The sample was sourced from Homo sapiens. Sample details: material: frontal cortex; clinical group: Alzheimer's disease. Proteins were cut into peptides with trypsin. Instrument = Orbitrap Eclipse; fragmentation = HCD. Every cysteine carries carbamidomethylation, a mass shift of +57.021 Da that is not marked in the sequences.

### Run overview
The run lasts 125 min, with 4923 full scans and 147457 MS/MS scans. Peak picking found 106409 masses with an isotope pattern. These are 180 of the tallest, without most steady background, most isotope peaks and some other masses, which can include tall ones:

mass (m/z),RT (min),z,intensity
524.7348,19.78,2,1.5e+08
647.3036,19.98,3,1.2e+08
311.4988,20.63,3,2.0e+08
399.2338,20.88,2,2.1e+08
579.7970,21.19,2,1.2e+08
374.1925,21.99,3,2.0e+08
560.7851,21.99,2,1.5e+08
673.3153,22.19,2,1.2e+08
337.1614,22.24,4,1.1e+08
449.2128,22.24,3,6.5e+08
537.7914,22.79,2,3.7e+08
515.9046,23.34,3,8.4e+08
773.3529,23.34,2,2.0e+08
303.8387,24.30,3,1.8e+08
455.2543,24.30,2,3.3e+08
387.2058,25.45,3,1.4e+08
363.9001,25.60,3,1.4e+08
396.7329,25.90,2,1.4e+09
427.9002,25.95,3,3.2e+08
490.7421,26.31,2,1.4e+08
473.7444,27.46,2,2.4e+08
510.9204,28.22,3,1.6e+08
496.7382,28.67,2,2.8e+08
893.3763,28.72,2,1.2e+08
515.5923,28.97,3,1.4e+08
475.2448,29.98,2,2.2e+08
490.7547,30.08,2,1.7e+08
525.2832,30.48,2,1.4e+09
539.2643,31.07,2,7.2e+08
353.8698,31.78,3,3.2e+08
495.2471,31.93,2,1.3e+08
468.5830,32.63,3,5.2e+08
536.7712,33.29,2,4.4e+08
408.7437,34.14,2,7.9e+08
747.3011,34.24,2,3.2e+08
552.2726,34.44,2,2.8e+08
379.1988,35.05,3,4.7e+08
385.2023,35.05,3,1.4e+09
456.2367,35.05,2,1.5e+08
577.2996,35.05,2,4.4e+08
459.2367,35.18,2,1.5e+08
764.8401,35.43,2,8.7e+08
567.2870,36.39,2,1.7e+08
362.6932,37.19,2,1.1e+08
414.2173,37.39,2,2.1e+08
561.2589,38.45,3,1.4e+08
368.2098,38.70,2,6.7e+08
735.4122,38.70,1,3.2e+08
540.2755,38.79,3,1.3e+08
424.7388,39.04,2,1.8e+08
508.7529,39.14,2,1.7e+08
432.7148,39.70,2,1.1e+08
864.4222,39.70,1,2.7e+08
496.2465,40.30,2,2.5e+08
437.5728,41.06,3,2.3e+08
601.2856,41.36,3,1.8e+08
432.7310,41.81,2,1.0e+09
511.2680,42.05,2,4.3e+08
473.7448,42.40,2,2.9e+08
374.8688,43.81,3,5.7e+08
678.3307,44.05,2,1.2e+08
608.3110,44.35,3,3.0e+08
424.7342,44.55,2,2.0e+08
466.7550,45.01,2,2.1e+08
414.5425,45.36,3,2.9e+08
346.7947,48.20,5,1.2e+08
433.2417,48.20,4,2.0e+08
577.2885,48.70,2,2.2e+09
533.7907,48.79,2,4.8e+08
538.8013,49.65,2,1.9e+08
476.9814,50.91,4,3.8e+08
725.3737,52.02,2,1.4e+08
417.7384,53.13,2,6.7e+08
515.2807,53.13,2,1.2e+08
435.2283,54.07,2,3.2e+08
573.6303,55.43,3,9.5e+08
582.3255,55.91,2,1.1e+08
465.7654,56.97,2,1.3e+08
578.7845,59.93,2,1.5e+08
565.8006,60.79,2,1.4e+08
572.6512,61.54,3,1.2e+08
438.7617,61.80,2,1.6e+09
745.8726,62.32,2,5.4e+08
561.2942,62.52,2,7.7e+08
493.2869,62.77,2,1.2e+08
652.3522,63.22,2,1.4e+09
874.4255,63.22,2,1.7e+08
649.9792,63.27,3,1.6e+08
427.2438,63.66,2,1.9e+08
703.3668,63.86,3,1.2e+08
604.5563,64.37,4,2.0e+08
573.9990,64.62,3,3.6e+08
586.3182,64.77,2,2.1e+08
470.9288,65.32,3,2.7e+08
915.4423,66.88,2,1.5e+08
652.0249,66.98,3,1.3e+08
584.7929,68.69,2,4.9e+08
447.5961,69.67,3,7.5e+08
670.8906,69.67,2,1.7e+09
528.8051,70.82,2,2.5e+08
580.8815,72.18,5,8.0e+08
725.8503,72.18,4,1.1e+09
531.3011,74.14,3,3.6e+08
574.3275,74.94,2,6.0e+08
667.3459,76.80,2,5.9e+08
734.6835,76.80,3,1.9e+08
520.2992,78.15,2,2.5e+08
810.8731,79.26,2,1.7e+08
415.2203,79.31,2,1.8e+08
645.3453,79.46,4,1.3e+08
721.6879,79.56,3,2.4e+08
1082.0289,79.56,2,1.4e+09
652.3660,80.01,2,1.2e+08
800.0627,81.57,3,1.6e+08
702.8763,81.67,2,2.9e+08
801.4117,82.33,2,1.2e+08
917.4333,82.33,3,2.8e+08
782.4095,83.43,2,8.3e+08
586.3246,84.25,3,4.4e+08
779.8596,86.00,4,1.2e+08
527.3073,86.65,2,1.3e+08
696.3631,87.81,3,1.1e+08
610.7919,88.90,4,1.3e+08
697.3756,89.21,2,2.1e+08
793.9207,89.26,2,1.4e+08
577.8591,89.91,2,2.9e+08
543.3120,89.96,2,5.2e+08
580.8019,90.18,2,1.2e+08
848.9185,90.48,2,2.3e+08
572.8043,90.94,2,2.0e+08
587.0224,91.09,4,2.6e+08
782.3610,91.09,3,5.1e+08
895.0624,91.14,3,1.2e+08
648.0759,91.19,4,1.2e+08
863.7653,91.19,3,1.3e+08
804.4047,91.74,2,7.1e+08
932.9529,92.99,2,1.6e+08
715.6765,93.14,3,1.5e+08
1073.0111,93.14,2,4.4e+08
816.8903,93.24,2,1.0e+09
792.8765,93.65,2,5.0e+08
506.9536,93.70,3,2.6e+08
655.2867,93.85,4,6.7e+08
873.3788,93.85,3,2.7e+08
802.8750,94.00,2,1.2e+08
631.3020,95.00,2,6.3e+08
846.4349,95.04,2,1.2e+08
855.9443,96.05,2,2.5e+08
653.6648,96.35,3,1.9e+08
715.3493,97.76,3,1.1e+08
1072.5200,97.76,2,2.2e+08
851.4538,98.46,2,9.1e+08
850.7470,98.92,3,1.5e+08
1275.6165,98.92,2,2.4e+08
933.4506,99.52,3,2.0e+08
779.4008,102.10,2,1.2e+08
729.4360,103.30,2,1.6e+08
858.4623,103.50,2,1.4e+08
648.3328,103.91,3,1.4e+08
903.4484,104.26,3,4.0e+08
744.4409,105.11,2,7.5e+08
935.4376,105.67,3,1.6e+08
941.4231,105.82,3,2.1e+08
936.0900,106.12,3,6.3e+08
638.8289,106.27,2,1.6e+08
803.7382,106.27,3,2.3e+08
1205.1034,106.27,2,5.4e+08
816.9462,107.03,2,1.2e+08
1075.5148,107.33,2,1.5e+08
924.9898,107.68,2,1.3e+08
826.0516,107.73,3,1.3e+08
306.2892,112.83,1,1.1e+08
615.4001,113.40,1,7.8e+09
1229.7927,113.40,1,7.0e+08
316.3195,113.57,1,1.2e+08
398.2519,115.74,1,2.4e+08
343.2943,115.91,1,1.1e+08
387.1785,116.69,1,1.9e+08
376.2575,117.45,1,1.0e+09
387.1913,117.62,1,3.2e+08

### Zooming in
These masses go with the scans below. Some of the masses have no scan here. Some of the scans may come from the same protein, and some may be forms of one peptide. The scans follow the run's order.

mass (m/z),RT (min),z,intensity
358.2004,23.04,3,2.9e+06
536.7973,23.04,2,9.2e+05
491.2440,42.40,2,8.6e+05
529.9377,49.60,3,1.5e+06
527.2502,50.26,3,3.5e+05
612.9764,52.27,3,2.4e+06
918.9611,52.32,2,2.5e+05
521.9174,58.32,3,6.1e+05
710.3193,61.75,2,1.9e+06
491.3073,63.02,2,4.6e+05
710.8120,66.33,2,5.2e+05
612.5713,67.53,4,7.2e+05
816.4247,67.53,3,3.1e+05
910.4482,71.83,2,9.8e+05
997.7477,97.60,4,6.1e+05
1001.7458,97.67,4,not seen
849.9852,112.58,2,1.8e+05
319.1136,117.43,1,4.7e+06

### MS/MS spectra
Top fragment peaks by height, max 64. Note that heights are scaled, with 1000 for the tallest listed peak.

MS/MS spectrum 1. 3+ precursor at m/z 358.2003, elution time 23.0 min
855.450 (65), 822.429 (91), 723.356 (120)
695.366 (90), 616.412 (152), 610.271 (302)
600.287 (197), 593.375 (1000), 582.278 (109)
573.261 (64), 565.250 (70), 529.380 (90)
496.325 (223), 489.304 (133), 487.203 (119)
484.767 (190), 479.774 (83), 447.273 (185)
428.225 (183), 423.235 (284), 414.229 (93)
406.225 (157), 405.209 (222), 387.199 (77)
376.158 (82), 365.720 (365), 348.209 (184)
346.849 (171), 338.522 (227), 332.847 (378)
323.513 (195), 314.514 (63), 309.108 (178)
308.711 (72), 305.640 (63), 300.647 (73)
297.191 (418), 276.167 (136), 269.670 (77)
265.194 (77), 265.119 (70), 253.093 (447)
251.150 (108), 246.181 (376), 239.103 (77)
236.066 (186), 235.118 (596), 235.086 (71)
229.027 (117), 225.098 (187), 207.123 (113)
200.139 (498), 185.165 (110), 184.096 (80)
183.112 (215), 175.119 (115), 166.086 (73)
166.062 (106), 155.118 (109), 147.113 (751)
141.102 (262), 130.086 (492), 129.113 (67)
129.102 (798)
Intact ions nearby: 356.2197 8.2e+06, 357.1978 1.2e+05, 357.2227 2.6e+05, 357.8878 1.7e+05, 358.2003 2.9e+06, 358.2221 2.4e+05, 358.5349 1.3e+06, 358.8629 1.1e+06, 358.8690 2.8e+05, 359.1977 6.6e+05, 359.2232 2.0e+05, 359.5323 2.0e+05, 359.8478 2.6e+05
Candidate sequences:
1. NLDHPHIVK | 0.99
Source protein: Protein-tyrosine kinase 2-beta (PTK2B, Q14289)
Interpreted peaks: y1 at 147.113; y2 at 246.181; y4 at 496.325; y5 at 593.375; y5++ at 297.191; y6++ at 365.720; y7++ at 423.235; y8++ at 479.774; y1-H2O at 129.102; y1-NH3 at 130.086; y7-H2O++ at 414.229; b7-H2O++ at 405.209; a2 at 200.139; PHIV internal at 447.273; DHPH internal at 487.203

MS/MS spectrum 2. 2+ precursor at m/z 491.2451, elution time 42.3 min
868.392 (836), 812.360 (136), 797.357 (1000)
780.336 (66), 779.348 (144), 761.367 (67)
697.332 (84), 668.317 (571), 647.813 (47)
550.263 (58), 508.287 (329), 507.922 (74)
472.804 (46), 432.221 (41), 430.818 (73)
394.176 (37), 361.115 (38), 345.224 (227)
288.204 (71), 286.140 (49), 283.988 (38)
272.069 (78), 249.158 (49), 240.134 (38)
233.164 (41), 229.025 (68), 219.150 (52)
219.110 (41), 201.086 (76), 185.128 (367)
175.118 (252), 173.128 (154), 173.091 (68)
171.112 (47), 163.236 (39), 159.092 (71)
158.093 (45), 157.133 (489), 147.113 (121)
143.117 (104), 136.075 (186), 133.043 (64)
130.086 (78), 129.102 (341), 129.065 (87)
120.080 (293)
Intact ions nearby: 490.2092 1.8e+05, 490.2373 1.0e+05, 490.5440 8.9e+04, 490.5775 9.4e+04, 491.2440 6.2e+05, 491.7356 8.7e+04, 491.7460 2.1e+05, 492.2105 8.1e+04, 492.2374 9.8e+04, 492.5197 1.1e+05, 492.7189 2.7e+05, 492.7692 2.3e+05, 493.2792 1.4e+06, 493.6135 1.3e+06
Candidate sequences:
1. LAECYGLR | 0.99
Source protein: Protein-tyrosine kinase 2-beta (PTK2B, Q14289)
Interpreted peaks: y1 at 175.118; y2 at 288.204; y3 at 345.224; y4 at 508.287; y5 at 668.317; y6 at 797.357; y7 at 868.392; b2 at 185.128; y1-NH3 at 158.093; y6-H2O at 779.348; y6-NH3 at 780.336; a2 at 157.133; GL-CO internal at 143.117; GL internal at 171.112; AE-CO internal at 173.091; AE internal at 201.086; AEC internal at 361.115; C(cam) immonium at 133.043; Y immonium at 136.075

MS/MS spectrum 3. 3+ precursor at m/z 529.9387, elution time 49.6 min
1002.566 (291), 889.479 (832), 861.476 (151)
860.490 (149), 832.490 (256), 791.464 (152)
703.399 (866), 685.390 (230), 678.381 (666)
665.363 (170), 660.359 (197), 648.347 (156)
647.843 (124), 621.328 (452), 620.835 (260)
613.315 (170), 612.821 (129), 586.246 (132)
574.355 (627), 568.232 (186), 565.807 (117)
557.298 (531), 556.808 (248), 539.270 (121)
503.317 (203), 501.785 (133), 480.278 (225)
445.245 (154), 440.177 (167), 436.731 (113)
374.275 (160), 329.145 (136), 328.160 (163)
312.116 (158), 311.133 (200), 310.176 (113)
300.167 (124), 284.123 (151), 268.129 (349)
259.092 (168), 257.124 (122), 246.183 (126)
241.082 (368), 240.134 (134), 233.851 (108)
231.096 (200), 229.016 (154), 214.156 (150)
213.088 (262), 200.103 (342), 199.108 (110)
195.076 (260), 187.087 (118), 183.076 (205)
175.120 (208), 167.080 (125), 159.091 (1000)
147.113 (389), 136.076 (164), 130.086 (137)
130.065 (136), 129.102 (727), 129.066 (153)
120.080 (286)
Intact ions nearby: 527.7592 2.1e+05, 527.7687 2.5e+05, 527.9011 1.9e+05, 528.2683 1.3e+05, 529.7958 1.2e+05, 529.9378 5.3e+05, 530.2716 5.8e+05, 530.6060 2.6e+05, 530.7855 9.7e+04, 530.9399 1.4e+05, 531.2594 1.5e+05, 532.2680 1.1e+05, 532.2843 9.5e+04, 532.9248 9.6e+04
Candidate sequences:
1. EEAQQLWEAEKVK | 0.99
Source protein: Protein-tyrosine kinase 2-beta (PTK2B, Q14289)
Interpreted peaks: y1 at 147.113; y2 at 246.183; y3 at 374.275; y4 at 503.317; y5 at 574.355; y6 at 703.399; y7 at 889.479; y7++ at 445.245; y8 at 1002.566; y8++ at 501.785; y9++ at 565.807; y11++ at 665.363; b2 at 259.092; b5 at 586.246; y1-H2O at 129.102; y1-NH3 at 130.086; y6-H2O at 685.390; y7-NH3++ at 436.731; y9-H2O++ at 556.808; y9-NH3++ at 557.298; y10-H2O++ at 620.835; y10-NH3++ at 621.328; b2-H2O at 241.082; b3-H2O at 312.116; b4-H2O at 440.177; b5-H2O at 568.232; a2 at 231.096; AQ internal at 200.103; QQ internal at 257.124; EAQ-H2O internal at 311.133; AQQ internal at 328.160; EAQ internal at 329.145; W immonium at 159.091

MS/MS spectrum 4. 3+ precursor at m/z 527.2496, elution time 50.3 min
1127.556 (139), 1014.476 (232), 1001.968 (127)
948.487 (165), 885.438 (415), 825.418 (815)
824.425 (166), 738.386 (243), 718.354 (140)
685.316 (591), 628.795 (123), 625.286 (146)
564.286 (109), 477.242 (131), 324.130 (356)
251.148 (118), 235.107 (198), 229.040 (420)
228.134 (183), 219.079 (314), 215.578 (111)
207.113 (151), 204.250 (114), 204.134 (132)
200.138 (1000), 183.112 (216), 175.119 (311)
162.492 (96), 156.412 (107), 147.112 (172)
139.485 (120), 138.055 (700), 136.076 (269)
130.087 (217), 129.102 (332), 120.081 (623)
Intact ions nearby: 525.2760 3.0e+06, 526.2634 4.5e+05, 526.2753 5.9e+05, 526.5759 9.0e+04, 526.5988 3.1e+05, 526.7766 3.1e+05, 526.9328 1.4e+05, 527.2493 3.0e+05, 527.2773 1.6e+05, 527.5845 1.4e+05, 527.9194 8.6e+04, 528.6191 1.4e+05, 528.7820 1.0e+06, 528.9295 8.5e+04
Candidate sequences:
1. AM[+15.9949]AYLESINCVHR | 0.99
Source protein: Protein-tyrosine kinase 2-beta (PTK2B, Q14289)
Interpreted peaks: y1 at 175.119; y5 at 685.316; y7 at 885.438; y8 at 1014.476; y9 at 1127.556; y9++ at 564.286; b2 at 219.079; Y immonium at 136.076

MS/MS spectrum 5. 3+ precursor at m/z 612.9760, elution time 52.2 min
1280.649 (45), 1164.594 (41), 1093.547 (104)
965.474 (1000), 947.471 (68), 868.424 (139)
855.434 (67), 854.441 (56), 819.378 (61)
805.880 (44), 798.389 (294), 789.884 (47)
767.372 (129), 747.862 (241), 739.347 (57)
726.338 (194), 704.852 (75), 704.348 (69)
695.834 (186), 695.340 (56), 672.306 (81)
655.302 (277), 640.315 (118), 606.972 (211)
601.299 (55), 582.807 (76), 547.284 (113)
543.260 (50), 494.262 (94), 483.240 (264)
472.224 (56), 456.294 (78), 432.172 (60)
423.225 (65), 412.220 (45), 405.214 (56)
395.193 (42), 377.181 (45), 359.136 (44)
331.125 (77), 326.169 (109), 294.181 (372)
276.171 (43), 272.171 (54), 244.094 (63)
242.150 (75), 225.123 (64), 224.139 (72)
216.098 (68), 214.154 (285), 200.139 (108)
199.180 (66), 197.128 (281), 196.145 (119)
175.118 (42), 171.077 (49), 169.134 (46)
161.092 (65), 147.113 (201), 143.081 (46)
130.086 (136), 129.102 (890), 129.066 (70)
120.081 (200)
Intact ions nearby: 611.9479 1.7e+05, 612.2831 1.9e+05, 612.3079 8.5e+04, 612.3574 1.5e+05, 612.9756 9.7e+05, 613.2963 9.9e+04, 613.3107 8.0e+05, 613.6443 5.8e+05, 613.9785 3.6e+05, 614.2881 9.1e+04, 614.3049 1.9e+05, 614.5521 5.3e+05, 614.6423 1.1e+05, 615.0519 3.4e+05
Candidate sequences:
1. QLTSQDAKPTCLAEFK | 0.99
Source protein: Protein-tyrosine kinase 2-beta (PTK2B, Q14289)
Interpreted peaks: y1 at 147.113; y2 at 294.181; y3 at 423.225; y4 at 494.262; y6 at 767.372; y7 at 868.424; y8 at 965.474; y8++ at 483.240; y9++ at 547.284; y10 at 1164.594; y10++ at 582.807; y11++ at 640.315; y12++ at 704.348; y13++ at 747.862; y14++ at 798.389; b2 at 242.150; y1-H2O at 129.102; y1-NH3 at 130.086; y2-H2O at 276.171; y3-H2O at 405.214; y8-H2O at 947.471; y12-H2O++ at 695.340; y12-NH3++ at 695.834; y13-NH3++ at 739.347; y14-NH3++ at 789.884; b2-H2O at 224.139; b2-NH3 at 225.123; b3-NH3 at 326.169; b4-H2O at 412.220; b6-H2O at 655.302; b7-H2O at 726.338; b8-H2O at 854.441; a2 at 214.154; parent-H2O+++ at 606.972; AK internal at 200.139; SQ internal at 216.098; QD internal at 244.094; SQD internal at 331.125; PTC internal at 359.136; TSQD internal at 432.172; PTCL internal at 472.224; PTCLA internal at 543.260; F immonium at 120.081; y12++ isotope at 704.852

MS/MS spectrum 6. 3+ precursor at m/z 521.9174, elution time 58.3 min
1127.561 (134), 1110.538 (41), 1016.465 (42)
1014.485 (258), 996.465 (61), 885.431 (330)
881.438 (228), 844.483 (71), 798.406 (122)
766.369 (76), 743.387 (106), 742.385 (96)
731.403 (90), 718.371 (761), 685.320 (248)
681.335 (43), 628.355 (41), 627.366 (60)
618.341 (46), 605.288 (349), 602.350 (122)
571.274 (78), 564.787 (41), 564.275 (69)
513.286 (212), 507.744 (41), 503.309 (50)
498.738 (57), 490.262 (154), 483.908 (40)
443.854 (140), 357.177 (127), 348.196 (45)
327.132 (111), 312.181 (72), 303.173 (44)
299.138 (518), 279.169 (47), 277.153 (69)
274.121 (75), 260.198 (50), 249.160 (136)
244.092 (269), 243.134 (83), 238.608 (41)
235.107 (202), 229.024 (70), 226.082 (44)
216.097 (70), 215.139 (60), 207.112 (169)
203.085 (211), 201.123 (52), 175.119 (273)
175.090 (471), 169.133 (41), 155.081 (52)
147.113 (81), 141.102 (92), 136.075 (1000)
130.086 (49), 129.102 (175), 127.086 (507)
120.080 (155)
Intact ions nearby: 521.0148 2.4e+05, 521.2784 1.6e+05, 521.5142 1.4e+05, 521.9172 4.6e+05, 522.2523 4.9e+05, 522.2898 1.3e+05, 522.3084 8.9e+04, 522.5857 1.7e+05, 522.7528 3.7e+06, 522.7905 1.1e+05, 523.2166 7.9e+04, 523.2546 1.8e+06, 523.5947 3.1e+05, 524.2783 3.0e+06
Compared with scan 4, this peptide measures about 16.00 Da lighter. Recurring here: that scan's y1, y5, y7, y8, y9 and y9++. Shifted by that mass: that scan's b2 to 203.085.
Candidate sequences:
1. AMAYLESINCVHR | 0.99
Source protein: Protein-tyrosine kinase 2-beta (PTK2B, Q14289)
Interpreted peaks: y1 at 175.119; y2 at 312.181; y4 at 571.274; y5 at 685.320; y6 at 798.406; y7 at 885.431; y8 at 1014.485; y8++ at 507.744; y9 at 1127.561; y9++ at 564.275; y11++ at 681.335; b2 at 203.085; b3 at 274.121; y8-H2O at 996.465; y8-H2O++ at 498.738; y9-NH3 at 1110.538; a2 at 175.090; Y immonium at 136.075
Apparently also in the isolation window: YYLDSLDR (2+, m/z 522.75): b2 at 327.132; y4 at 490.262; y5 at 605.288; y6 at 718.371; y7 at 881.438

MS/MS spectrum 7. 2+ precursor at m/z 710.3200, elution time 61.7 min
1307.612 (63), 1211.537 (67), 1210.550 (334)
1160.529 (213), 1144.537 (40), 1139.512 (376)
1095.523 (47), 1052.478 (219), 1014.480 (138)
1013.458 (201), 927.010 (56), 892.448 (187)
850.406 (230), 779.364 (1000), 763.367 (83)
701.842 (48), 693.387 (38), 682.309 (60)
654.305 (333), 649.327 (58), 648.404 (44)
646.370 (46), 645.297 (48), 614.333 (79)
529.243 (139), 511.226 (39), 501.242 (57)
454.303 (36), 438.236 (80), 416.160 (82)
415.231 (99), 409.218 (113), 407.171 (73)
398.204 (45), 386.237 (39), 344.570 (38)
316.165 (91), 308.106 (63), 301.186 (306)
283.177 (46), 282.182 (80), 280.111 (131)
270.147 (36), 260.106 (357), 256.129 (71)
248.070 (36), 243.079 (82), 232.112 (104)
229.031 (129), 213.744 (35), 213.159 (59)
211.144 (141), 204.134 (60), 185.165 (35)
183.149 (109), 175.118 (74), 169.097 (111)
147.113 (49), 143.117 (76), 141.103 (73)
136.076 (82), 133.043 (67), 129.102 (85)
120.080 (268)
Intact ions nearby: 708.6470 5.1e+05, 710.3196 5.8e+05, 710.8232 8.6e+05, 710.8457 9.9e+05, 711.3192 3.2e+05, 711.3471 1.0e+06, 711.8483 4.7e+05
Candidate sequences:
1. VCFYSNSFNPGK | 0.99
Source protein: Protein-tyrosine kinase 2-beta (PTK2B, Q14289)
Interpreted peaks: y1 at 147.113; y2 at 204.134; y3 at 301.186; y4 at 415.231; y6 at 649.327; y7 at 763.367; y8 at 850.406; y9 at 1013.458; y10 at 1160.529; b2 at 260.106; b3 at 407.171; y1-H2O at 129.102; y3-H2O at 283.177; y4-NH3 at 398.204; y6-H2O++ at 316.165; a2 at 232.112; F immonium at 120.080; C(cam) immonium at 133.043; Y immonium at 136.076
Apparently also in the isolation window: LPASCLPASDSFR (2+, m/z 710.85): y1 at 175.118; b2 at 211.144; b3 at 282.182; y3 at 409.218; b5 at 529.243; y6 at 682.309; y7 at 779.364; y8 at 892.448; y9 at 1052.478; y10 at 1139.512; y11 at 1210.550

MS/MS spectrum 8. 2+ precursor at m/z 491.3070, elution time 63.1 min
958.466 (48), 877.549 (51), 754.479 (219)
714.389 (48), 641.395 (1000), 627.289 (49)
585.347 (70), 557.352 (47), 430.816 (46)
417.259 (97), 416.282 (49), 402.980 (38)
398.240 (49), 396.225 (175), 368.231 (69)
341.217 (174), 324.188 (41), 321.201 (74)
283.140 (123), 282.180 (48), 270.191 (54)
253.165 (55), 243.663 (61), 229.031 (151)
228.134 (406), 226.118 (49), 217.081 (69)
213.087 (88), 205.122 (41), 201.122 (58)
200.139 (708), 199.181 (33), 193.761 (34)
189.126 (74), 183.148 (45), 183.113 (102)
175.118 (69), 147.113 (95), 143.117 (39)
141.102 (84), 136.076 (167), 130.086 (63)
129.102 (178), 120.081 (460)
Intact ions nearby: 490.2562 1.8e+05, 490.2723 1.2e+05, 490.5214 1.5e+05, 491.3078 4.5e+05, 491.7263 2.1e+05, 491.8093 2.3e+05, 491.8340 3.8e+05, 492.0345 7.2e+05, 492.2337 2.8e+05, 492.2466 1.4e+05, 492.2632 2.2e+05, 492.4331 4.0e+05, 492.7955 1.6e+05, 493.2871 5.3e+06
Candidate sequences:
1. NLIPQGIVK | 0.98
Source protein: Tumor suppressor candidate 2 (TUSC2, O75896)
Interpreted peaks: y1 at 147.113; y4 at 416.282; y6 at 641.395; y6++ at 321.201; y7 at 754.479; b2 at 228.134; b3 at 341.217; y1-H2O at 129.102; y1-NH3 at 130.086; b3-NH3 at 324.188; a2 at 200.139; PQ internal at 226.118; PQG internal at 283.140; IPQG internal at 396.225; QGIV internal at 398.240

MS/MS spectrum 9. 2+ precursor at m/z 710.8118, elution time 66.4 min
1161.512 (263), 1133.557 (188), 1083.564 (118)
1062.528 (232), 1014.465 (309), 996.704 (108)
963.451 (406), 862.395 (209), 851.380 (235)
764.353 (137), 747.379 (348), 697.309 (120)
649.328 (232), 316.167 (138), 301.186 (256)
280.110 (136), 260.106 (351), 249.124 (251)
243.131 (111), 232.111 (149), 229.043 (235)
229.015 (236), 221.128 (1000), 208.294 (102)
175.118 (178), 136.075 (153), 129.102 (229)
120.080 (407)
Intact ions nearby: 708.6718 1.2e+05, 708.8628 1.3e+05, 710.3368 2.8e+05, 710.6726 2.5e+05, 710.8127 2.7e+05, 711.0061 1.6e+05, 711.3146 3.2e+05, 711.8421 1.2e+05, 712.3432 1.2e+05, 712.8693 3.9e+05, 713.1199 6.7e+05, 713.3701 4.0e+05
Compared with scan 7, this peptide measures about 0.98 Da heavier. Shared peaks include that scan's b2, y3 and y6. Moved by the same mass: that scan's y7 to 764.353, y8 to 851.380, y9 to 1014.465, y10 to 1161.512.
Candidate sequences:
1. VCFYSN[+0.9840]SFNPGK | 0.95
Source protein: Protein-tyrosine kinase 2-beta (PTK2B, Q14289)
Interpreted peaks: y3 at 301.186; y6 at 649.328; y7 at 764.353; y8 at 851.380; y9 at 1014.465; y10 at 1161.512; b2 at 260.106; y1-H2O at 129.102; y6-H2O++ at 316.167; a2 at 232.111; F immonium at 120.080; Y immonium at 136.075

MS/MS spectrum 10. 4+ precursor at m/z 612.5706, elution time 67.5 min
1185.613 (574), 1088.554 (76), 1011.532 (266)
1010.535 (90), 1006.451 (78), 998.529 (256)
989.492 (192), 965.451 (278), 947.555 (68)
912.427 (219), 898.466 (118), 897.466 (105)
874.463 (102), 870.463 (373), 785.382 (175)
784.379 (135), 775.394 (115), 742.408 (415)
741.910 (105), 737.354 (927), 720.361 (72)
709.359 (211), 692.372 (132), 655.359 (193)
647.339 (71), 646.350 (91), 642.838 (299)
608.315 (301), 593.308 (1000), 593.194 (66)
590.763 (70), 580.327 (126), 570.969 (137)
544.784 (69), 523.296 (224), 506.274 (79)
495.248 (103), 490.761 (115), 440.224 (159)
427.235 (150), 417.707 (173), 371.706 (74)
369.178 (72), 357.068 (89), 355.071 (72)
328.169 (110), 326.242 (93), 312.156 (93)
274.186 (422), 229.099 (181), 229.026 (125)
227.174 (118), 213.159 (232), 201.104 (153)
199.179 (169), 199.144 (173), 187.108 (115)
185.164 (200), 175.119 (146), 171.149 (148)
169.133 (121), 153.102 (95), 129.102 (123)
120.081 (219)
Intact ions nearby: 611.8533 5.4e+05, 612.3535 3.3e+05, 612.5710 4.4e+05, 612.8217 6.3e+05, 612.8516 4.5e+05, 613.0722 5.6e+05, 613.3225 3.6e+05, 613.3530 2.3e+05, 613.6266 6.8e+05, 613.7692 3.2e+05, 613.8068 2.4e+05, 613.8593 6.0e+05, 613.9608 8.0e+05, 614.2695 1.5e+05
Candidate sequences:
1. RPEGPAEPMVVVPVDVEKEDVR | 0.99
Source protein: Protein-tyrosine kinase 2-beta (PTK2B, Q14289)
Interpreted peaks: y1 at 175.119; y2 at 274.186; y5 at 646.350; y6 at 775.394; y7 at 874.463; y8 at 989.492; y8++ at 495.248; y9 at 1088.554; y9++ at 544.784; y10 at 1185.613; y10++ at 593.308; y11++ at 642.838; y12++ at 692.372; y13++ at 741.910; y15+++ at 570.969; b4 at 440.224; b6 at 608.315; b7 at 737.354; b7++ at 369.178; b8++ at 417.707; b9 at 965.451; a7 at 709.359; VV-CO internal at 171.149; VV internal at 199.144; PM-CO internal at 201.104; PM internal at 229.099; PVD internal at 312.156; PMV internal at 328.169; PMVV internal at 427.235

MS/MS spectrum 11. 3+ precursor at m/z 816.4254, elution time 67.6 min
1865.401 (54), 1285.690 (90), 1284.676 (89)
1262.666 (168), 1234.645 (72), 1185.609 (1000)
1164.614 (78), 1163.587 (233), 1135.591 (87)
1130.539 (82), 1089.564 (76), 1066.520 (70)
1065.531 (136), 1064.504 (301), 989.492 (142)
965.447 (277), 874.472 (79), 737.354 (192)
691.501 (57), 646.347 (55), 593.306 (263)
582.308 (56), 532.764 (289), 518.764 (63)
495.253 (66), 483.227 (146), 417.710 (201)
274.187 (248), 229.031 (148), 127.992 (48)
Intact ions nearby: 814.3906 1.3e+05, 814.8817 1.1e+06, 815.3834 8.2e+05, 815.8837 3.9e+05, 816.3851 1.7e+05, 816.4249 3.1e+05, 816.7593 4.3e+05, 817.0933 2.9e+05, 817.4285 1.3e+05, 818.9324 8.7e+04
Same neutral mass as scan 10, at another charge and at about the same time. Recurring here: scan 10's b9, y2, y5, y7, y8, y8++, y10 and y10++.
Candidate sequences:
1. RPEGPAEPMVVVPVDVEKEDVR | 0.90
Source protein: Protein-tyrosine kinase 2-beta (PTK2B, Q14289)
Interpreted peaks: y2 at 274.187; y5 at 646.347; y7 at 874.472; y8 at 989.492; y8++ at 495.253; y10 at 1185.609; y10++ at 593.306; y11 at 1284.676; b7 at 737.354; b8++ at 417.710; b9 at 965.447; b9++ at 483.227; b10 at 1064.504; b10++ at 532.764; b11 at 1163.587; b11++ at 582.308; b12 at 1262.666; a11 at 1135.591; y11 isotope at 1285.690

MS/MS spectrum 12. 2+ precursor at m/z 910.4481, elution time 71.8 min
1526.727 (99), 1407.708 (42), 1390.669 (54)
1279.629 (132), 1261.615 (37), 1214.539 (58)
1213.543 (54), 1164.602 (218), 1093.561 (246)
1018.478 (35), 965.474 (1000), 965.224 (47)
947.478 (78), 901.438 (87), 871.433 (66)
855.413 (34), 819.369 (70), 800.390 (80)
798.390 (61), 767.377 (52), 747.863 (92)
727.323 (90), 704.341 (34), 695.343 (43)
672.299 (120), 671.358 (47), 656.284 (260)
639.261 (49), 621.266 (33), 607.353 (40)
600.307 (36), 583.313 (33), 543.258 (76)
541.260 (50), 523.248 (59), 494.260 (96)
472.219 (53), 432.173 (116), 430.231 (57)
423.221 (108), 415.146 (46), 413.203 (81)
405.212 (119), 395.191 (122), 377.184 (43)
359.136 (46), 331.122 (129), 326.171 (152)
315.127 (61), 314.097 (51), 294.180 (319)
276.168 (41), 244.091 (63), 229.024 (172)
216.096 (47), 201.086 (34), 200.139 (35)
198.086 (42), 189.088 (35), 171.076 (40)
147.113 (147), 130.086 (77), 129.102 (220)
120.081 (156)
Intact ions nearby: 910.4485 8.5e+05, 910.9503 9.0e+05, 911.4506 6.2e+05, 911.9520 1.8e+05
Relative to scan 5, the neutral mass is about 17.02 Da lighter. The peaks in common include that scan's y3, y4, y6, y8, y10, y12++, y13++ and y14++.
Candidate sequences:
1. [-17.0265]-QLTSQDAKPTCLAEFK | 0.99
Source protein: Protein-tyrosine kinase 2-beta (PTK2B, Q14289)
Interpreted peaks: y1 at 147.113; y2 at 294.180; y3 at 423.221; y4 at 494.260; y5 at 607.353; y6 at 767.377; y8 at 965.474; y9 at 1093.561; y10 at 1164.602; y11 at 1279.629; y12 at 1407.708; y12++ at 704.341; y13++ at 747.863; y14++ at 798.390; b3 at 326.171; b4 at 413.203; b5 at 541.260; b6 at 656.284; b7 at 727.323; b8 at 855.413; b11 at 1213.543; b14 at 1526.727; y1-H2O at 129.102; y1-NH3 at 130.086; y2-H2O at 276.168; y3-H2O at 405.212; y8-H2O at 947.478; y11-H2O at 1261.615; y12-NH3 at 1390.669; y12-H2O++ at 695.343; b4-H2O at 395.191; b5-H2O at 523.248; b6-NH3 at 639.261; parent-H2O++ at 901.438; TS-H2O internal at 171.076; TS internal at 189.088; SQ-H2O internal at 198.086; AK internal at 200.139; AE internal at 201.086; SQ internal at 216.096; QD internal at 244.091; QDA internal at 315.127; SQD internal at 331.122; PTC internal at 359.136; LTSQ internal at 430.231; TSQD internal at 432.173; PTCL internal at 472.219; PTCLA internal at 543.258; PTCLAE internal at 672.299; F immonium at 120.081; b11 isotope at 1214.539

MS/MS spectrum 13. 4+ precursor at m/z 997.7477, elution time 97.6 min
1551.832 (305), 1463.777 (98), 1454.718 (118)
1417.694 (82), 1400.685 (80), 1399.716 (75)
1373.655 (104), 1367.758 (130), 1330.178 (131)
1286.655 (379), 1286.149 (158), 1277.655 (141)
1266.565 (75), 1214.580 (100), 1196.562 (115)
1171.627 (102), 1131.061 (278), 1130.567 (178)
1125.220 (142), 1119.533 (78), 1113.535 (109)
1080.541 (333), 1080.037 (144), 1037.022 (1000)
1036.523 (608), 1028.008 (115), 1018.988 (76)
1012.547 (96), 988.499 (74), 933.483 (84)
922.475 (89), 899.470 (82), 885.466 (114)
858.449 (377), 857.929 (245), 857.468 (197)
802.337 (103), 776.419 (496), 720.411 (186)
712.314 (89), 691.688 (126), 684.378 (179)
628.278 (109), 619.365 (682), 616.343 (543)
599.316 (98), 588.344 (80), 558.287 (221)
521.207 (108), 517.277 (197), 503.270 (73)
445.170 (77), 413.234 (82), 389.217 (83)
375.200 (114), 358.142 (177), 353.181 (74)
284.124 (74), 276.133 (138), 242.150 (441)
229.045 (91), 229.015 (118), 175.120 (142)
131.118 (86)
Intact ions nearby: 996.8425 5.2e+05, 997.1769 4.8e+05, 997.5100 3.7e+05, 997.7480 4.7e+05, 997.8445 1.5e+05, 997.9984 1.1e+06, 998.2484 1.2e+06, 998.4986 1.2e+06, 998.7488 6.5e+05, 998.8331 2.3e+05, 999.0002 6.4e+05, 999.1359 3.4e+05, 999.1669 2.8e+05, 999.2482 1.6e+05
Candidate sequences:
1. LQFQVPEGLCASSPTLTSPMEYPSPVNSLHTPPLHR | 0.99
Source protein: Protein-tyrosine kinase 2-beta (PTK2B, Q14289)
Interpreted peaks: y1 at 175.120; y5 at 619.365; y6 at 720.411; y7 at 857.468; y10 at 1171.627; y12 at 1367.758; y12++ at 684.378; y14 at 1551.832; y14++ at 776.419; y16++ at 922.475; y18++ at 1036.523; y19++ at 1080.037; y20++ at 1130.567; y23++ at 1286.149; b2 at 242.150; b3 at 389.217; b4 at 517.277; b5 at 616.343; b8 at 899.470; b9 at 1012.547; b13 at 1417.694; y18-NH3++ at 1028.008; y23-NH3++ at 1277.655; y26-H2O++ at 1399.716; b5-NH3 at 599.316; QF internal at 276.133; PEG internal at 284.124; PME internal at 358.142; FQV internal at 375.200; PMEY internal at 521.207; PEGLCA internal at 628.278; y18++ isotope at 1037.022; y19++ isotope at 1080.541; y20++ isotope at 1131.061; y23++ isotope at 1286.655

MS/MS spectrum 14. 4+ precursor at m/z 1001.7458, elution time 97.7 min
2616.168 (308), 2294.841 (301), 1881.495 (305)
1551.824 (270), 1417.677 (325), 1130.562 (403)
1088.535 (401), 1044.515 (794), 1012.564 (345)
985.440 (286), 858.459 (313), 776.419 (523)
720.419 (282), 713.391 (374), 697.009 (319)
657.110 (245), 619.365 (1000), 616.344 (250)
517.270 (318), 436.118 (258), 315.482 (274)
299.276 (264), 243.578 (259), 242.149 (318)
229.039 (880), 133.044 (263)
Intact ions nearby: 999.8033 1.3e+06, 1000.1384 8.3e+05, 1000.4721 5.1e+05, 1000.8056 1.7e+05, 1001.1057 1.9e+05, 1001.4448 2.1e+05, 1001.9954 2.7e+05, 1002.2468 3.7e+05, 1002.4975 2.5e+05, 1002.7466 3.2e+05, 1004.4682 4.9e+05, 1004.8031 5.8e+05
Against scan 13, this peptide measures about 15.99 Da heavier. Shared peaks include that scan's b4, b5, b9, b13, y5, y6, y14 and y14++. Moved by the same mass, divided by the ion's charge: scan 13's y18++ to 1044.515.
Candidate sequences:
1. LQFQVPEGLCASSPTLTSPM[+15.9949]EYPSPVNSLHTPPLHR | 0.90
Source protein: Protein-tyrosine kinase 2-beta (PTK2B, Q14289)
Interpreted peaks: y5 at 619.365; y6 at 720.419; y14 at 1551.824; y14++ at 776.419; y18++ at 1044.515; b2 at 242.149; b4 at 517.270; b5 at 616.344; b6 at 713.391; b9 at 1012.564; b13 at 1417.677; C(cam) immonium at 133.044

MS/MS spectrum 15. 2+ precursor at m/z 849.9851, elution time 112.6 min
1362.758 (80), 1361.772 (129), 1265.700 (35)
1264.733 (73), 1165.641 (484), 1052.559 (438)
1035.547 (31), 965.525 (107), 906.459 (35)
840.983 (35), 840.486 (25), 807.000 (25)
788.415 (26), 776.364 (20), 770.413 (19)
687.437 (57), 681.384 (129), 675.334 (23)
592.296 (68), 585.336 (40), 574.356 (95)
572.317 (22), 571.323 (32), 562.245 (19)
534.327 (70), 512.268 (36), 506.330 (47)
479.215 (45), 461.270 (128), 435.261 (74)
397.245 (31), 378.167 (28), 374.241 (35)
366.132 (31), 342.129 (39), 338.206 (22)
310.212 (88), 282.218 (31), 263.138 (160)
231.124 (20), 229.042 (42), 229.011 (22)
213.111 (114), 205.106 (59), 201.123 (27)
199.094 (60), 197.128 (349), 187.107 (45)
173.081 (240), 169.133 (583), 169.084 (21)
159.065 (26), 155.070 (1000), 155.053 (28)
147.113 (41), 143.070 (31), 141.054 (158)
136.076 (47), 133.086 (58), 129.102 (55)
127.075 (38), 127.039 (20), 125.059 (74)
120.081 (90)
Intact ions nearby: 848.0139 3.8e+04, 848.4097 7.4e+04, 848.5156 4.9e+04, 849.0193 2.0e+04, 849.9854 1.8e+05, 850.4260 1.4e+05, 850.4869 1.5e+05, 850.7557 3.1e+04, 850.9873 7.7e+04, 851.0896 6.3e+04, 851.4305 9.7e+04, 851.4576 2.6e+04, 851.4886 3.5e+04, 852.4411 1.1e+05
Candidate sequences:
1. [-17.0265]-QLIPVISDYLLSNLK | 0.99
Source protein: Huntingtin (HTT, P42858)
Interpreted peaks: y1 at 147.113; y3 at 374.241; y4 at 461.270; y5 at 574.356; y6 at 687.437; y8 at 965.525; y9 at 1052.559; y10 at 1165.641; y12 at 1361.772; y12++ at 681.384; b3 at 338.206; b4 at 435.261; b5 at 534.327; y1-H2O at 129.102; a2 at 197.128; a3 at 310.212; a5 at 506.330; parent-H2O++ at 840.983; PVIS internal at 397.245; ISDY internal at 479.215; PVISD internal at 512.268; PVISDY internal at 675.334; Y immonium at 136.076

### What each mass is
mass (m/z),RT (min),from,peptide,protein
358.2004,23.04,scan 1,NLDHPHIVK,PTK2B
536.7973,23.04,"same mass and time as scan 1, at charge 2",NLDHPHIVK,PTK2B
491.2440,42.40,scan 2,LAECYGLR,PTK2B
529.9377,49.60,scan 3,EEAQQLWEAEKVK,PTK2B
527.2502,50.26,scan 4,AM[+15.9949]AYLESINCVHR,PTK2B
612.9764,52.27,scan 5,QLTSQDAKPTCLAEFK,PTK2B
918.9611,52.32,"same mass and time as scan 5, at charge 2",QLTSQDAKPTCLAEFK,PTK2B
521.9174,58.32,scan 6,AMAYLESINCVHR,PTK2B
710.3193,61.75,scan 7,VCFYSNSFNPGK,PTK2B
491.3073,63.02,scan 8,NLIPQGIVK,TUSC2
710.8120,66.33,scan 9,VCFYSN[+0.9840]SFNPGK,PTK2B
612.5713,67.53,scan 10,RPEGPAEPMVVVPVDVEKEDVR,PTK2B
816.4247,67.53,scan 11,RPEGPAEPMVVVPVDVEKEDVR,PTK2B
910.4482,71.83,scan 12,[-17.0265]-QLTSQDAKPTCLAEFK,PTK2B
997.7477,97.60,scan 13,LQFQVPEGLCASSPTLTSPMEYPSPVNSLHTPPLHR,PTK2B
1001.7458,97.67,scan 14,LQFQVPEGLCASSPTLTSPM[+15.9949]EYPSPVNSLHTPPLHR,PTK2B
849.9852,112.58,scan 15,[-17.0265]-QLIPVISDYLLSNLK,HTT
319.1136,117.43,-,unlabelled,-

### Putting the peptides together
- Scans 1, 2, 3, 4, 5, 6, 7, 9, 10, 11, 12, 13 and 14: 8 peptides of Protein-tyrosine kinase 2-beta (PTK2B, Q14289). These scans cover residues 18-39, 43-54, 86-93, 288-303, 480-488, 536-548, 735-770 and 791-803 of its 1009 residues.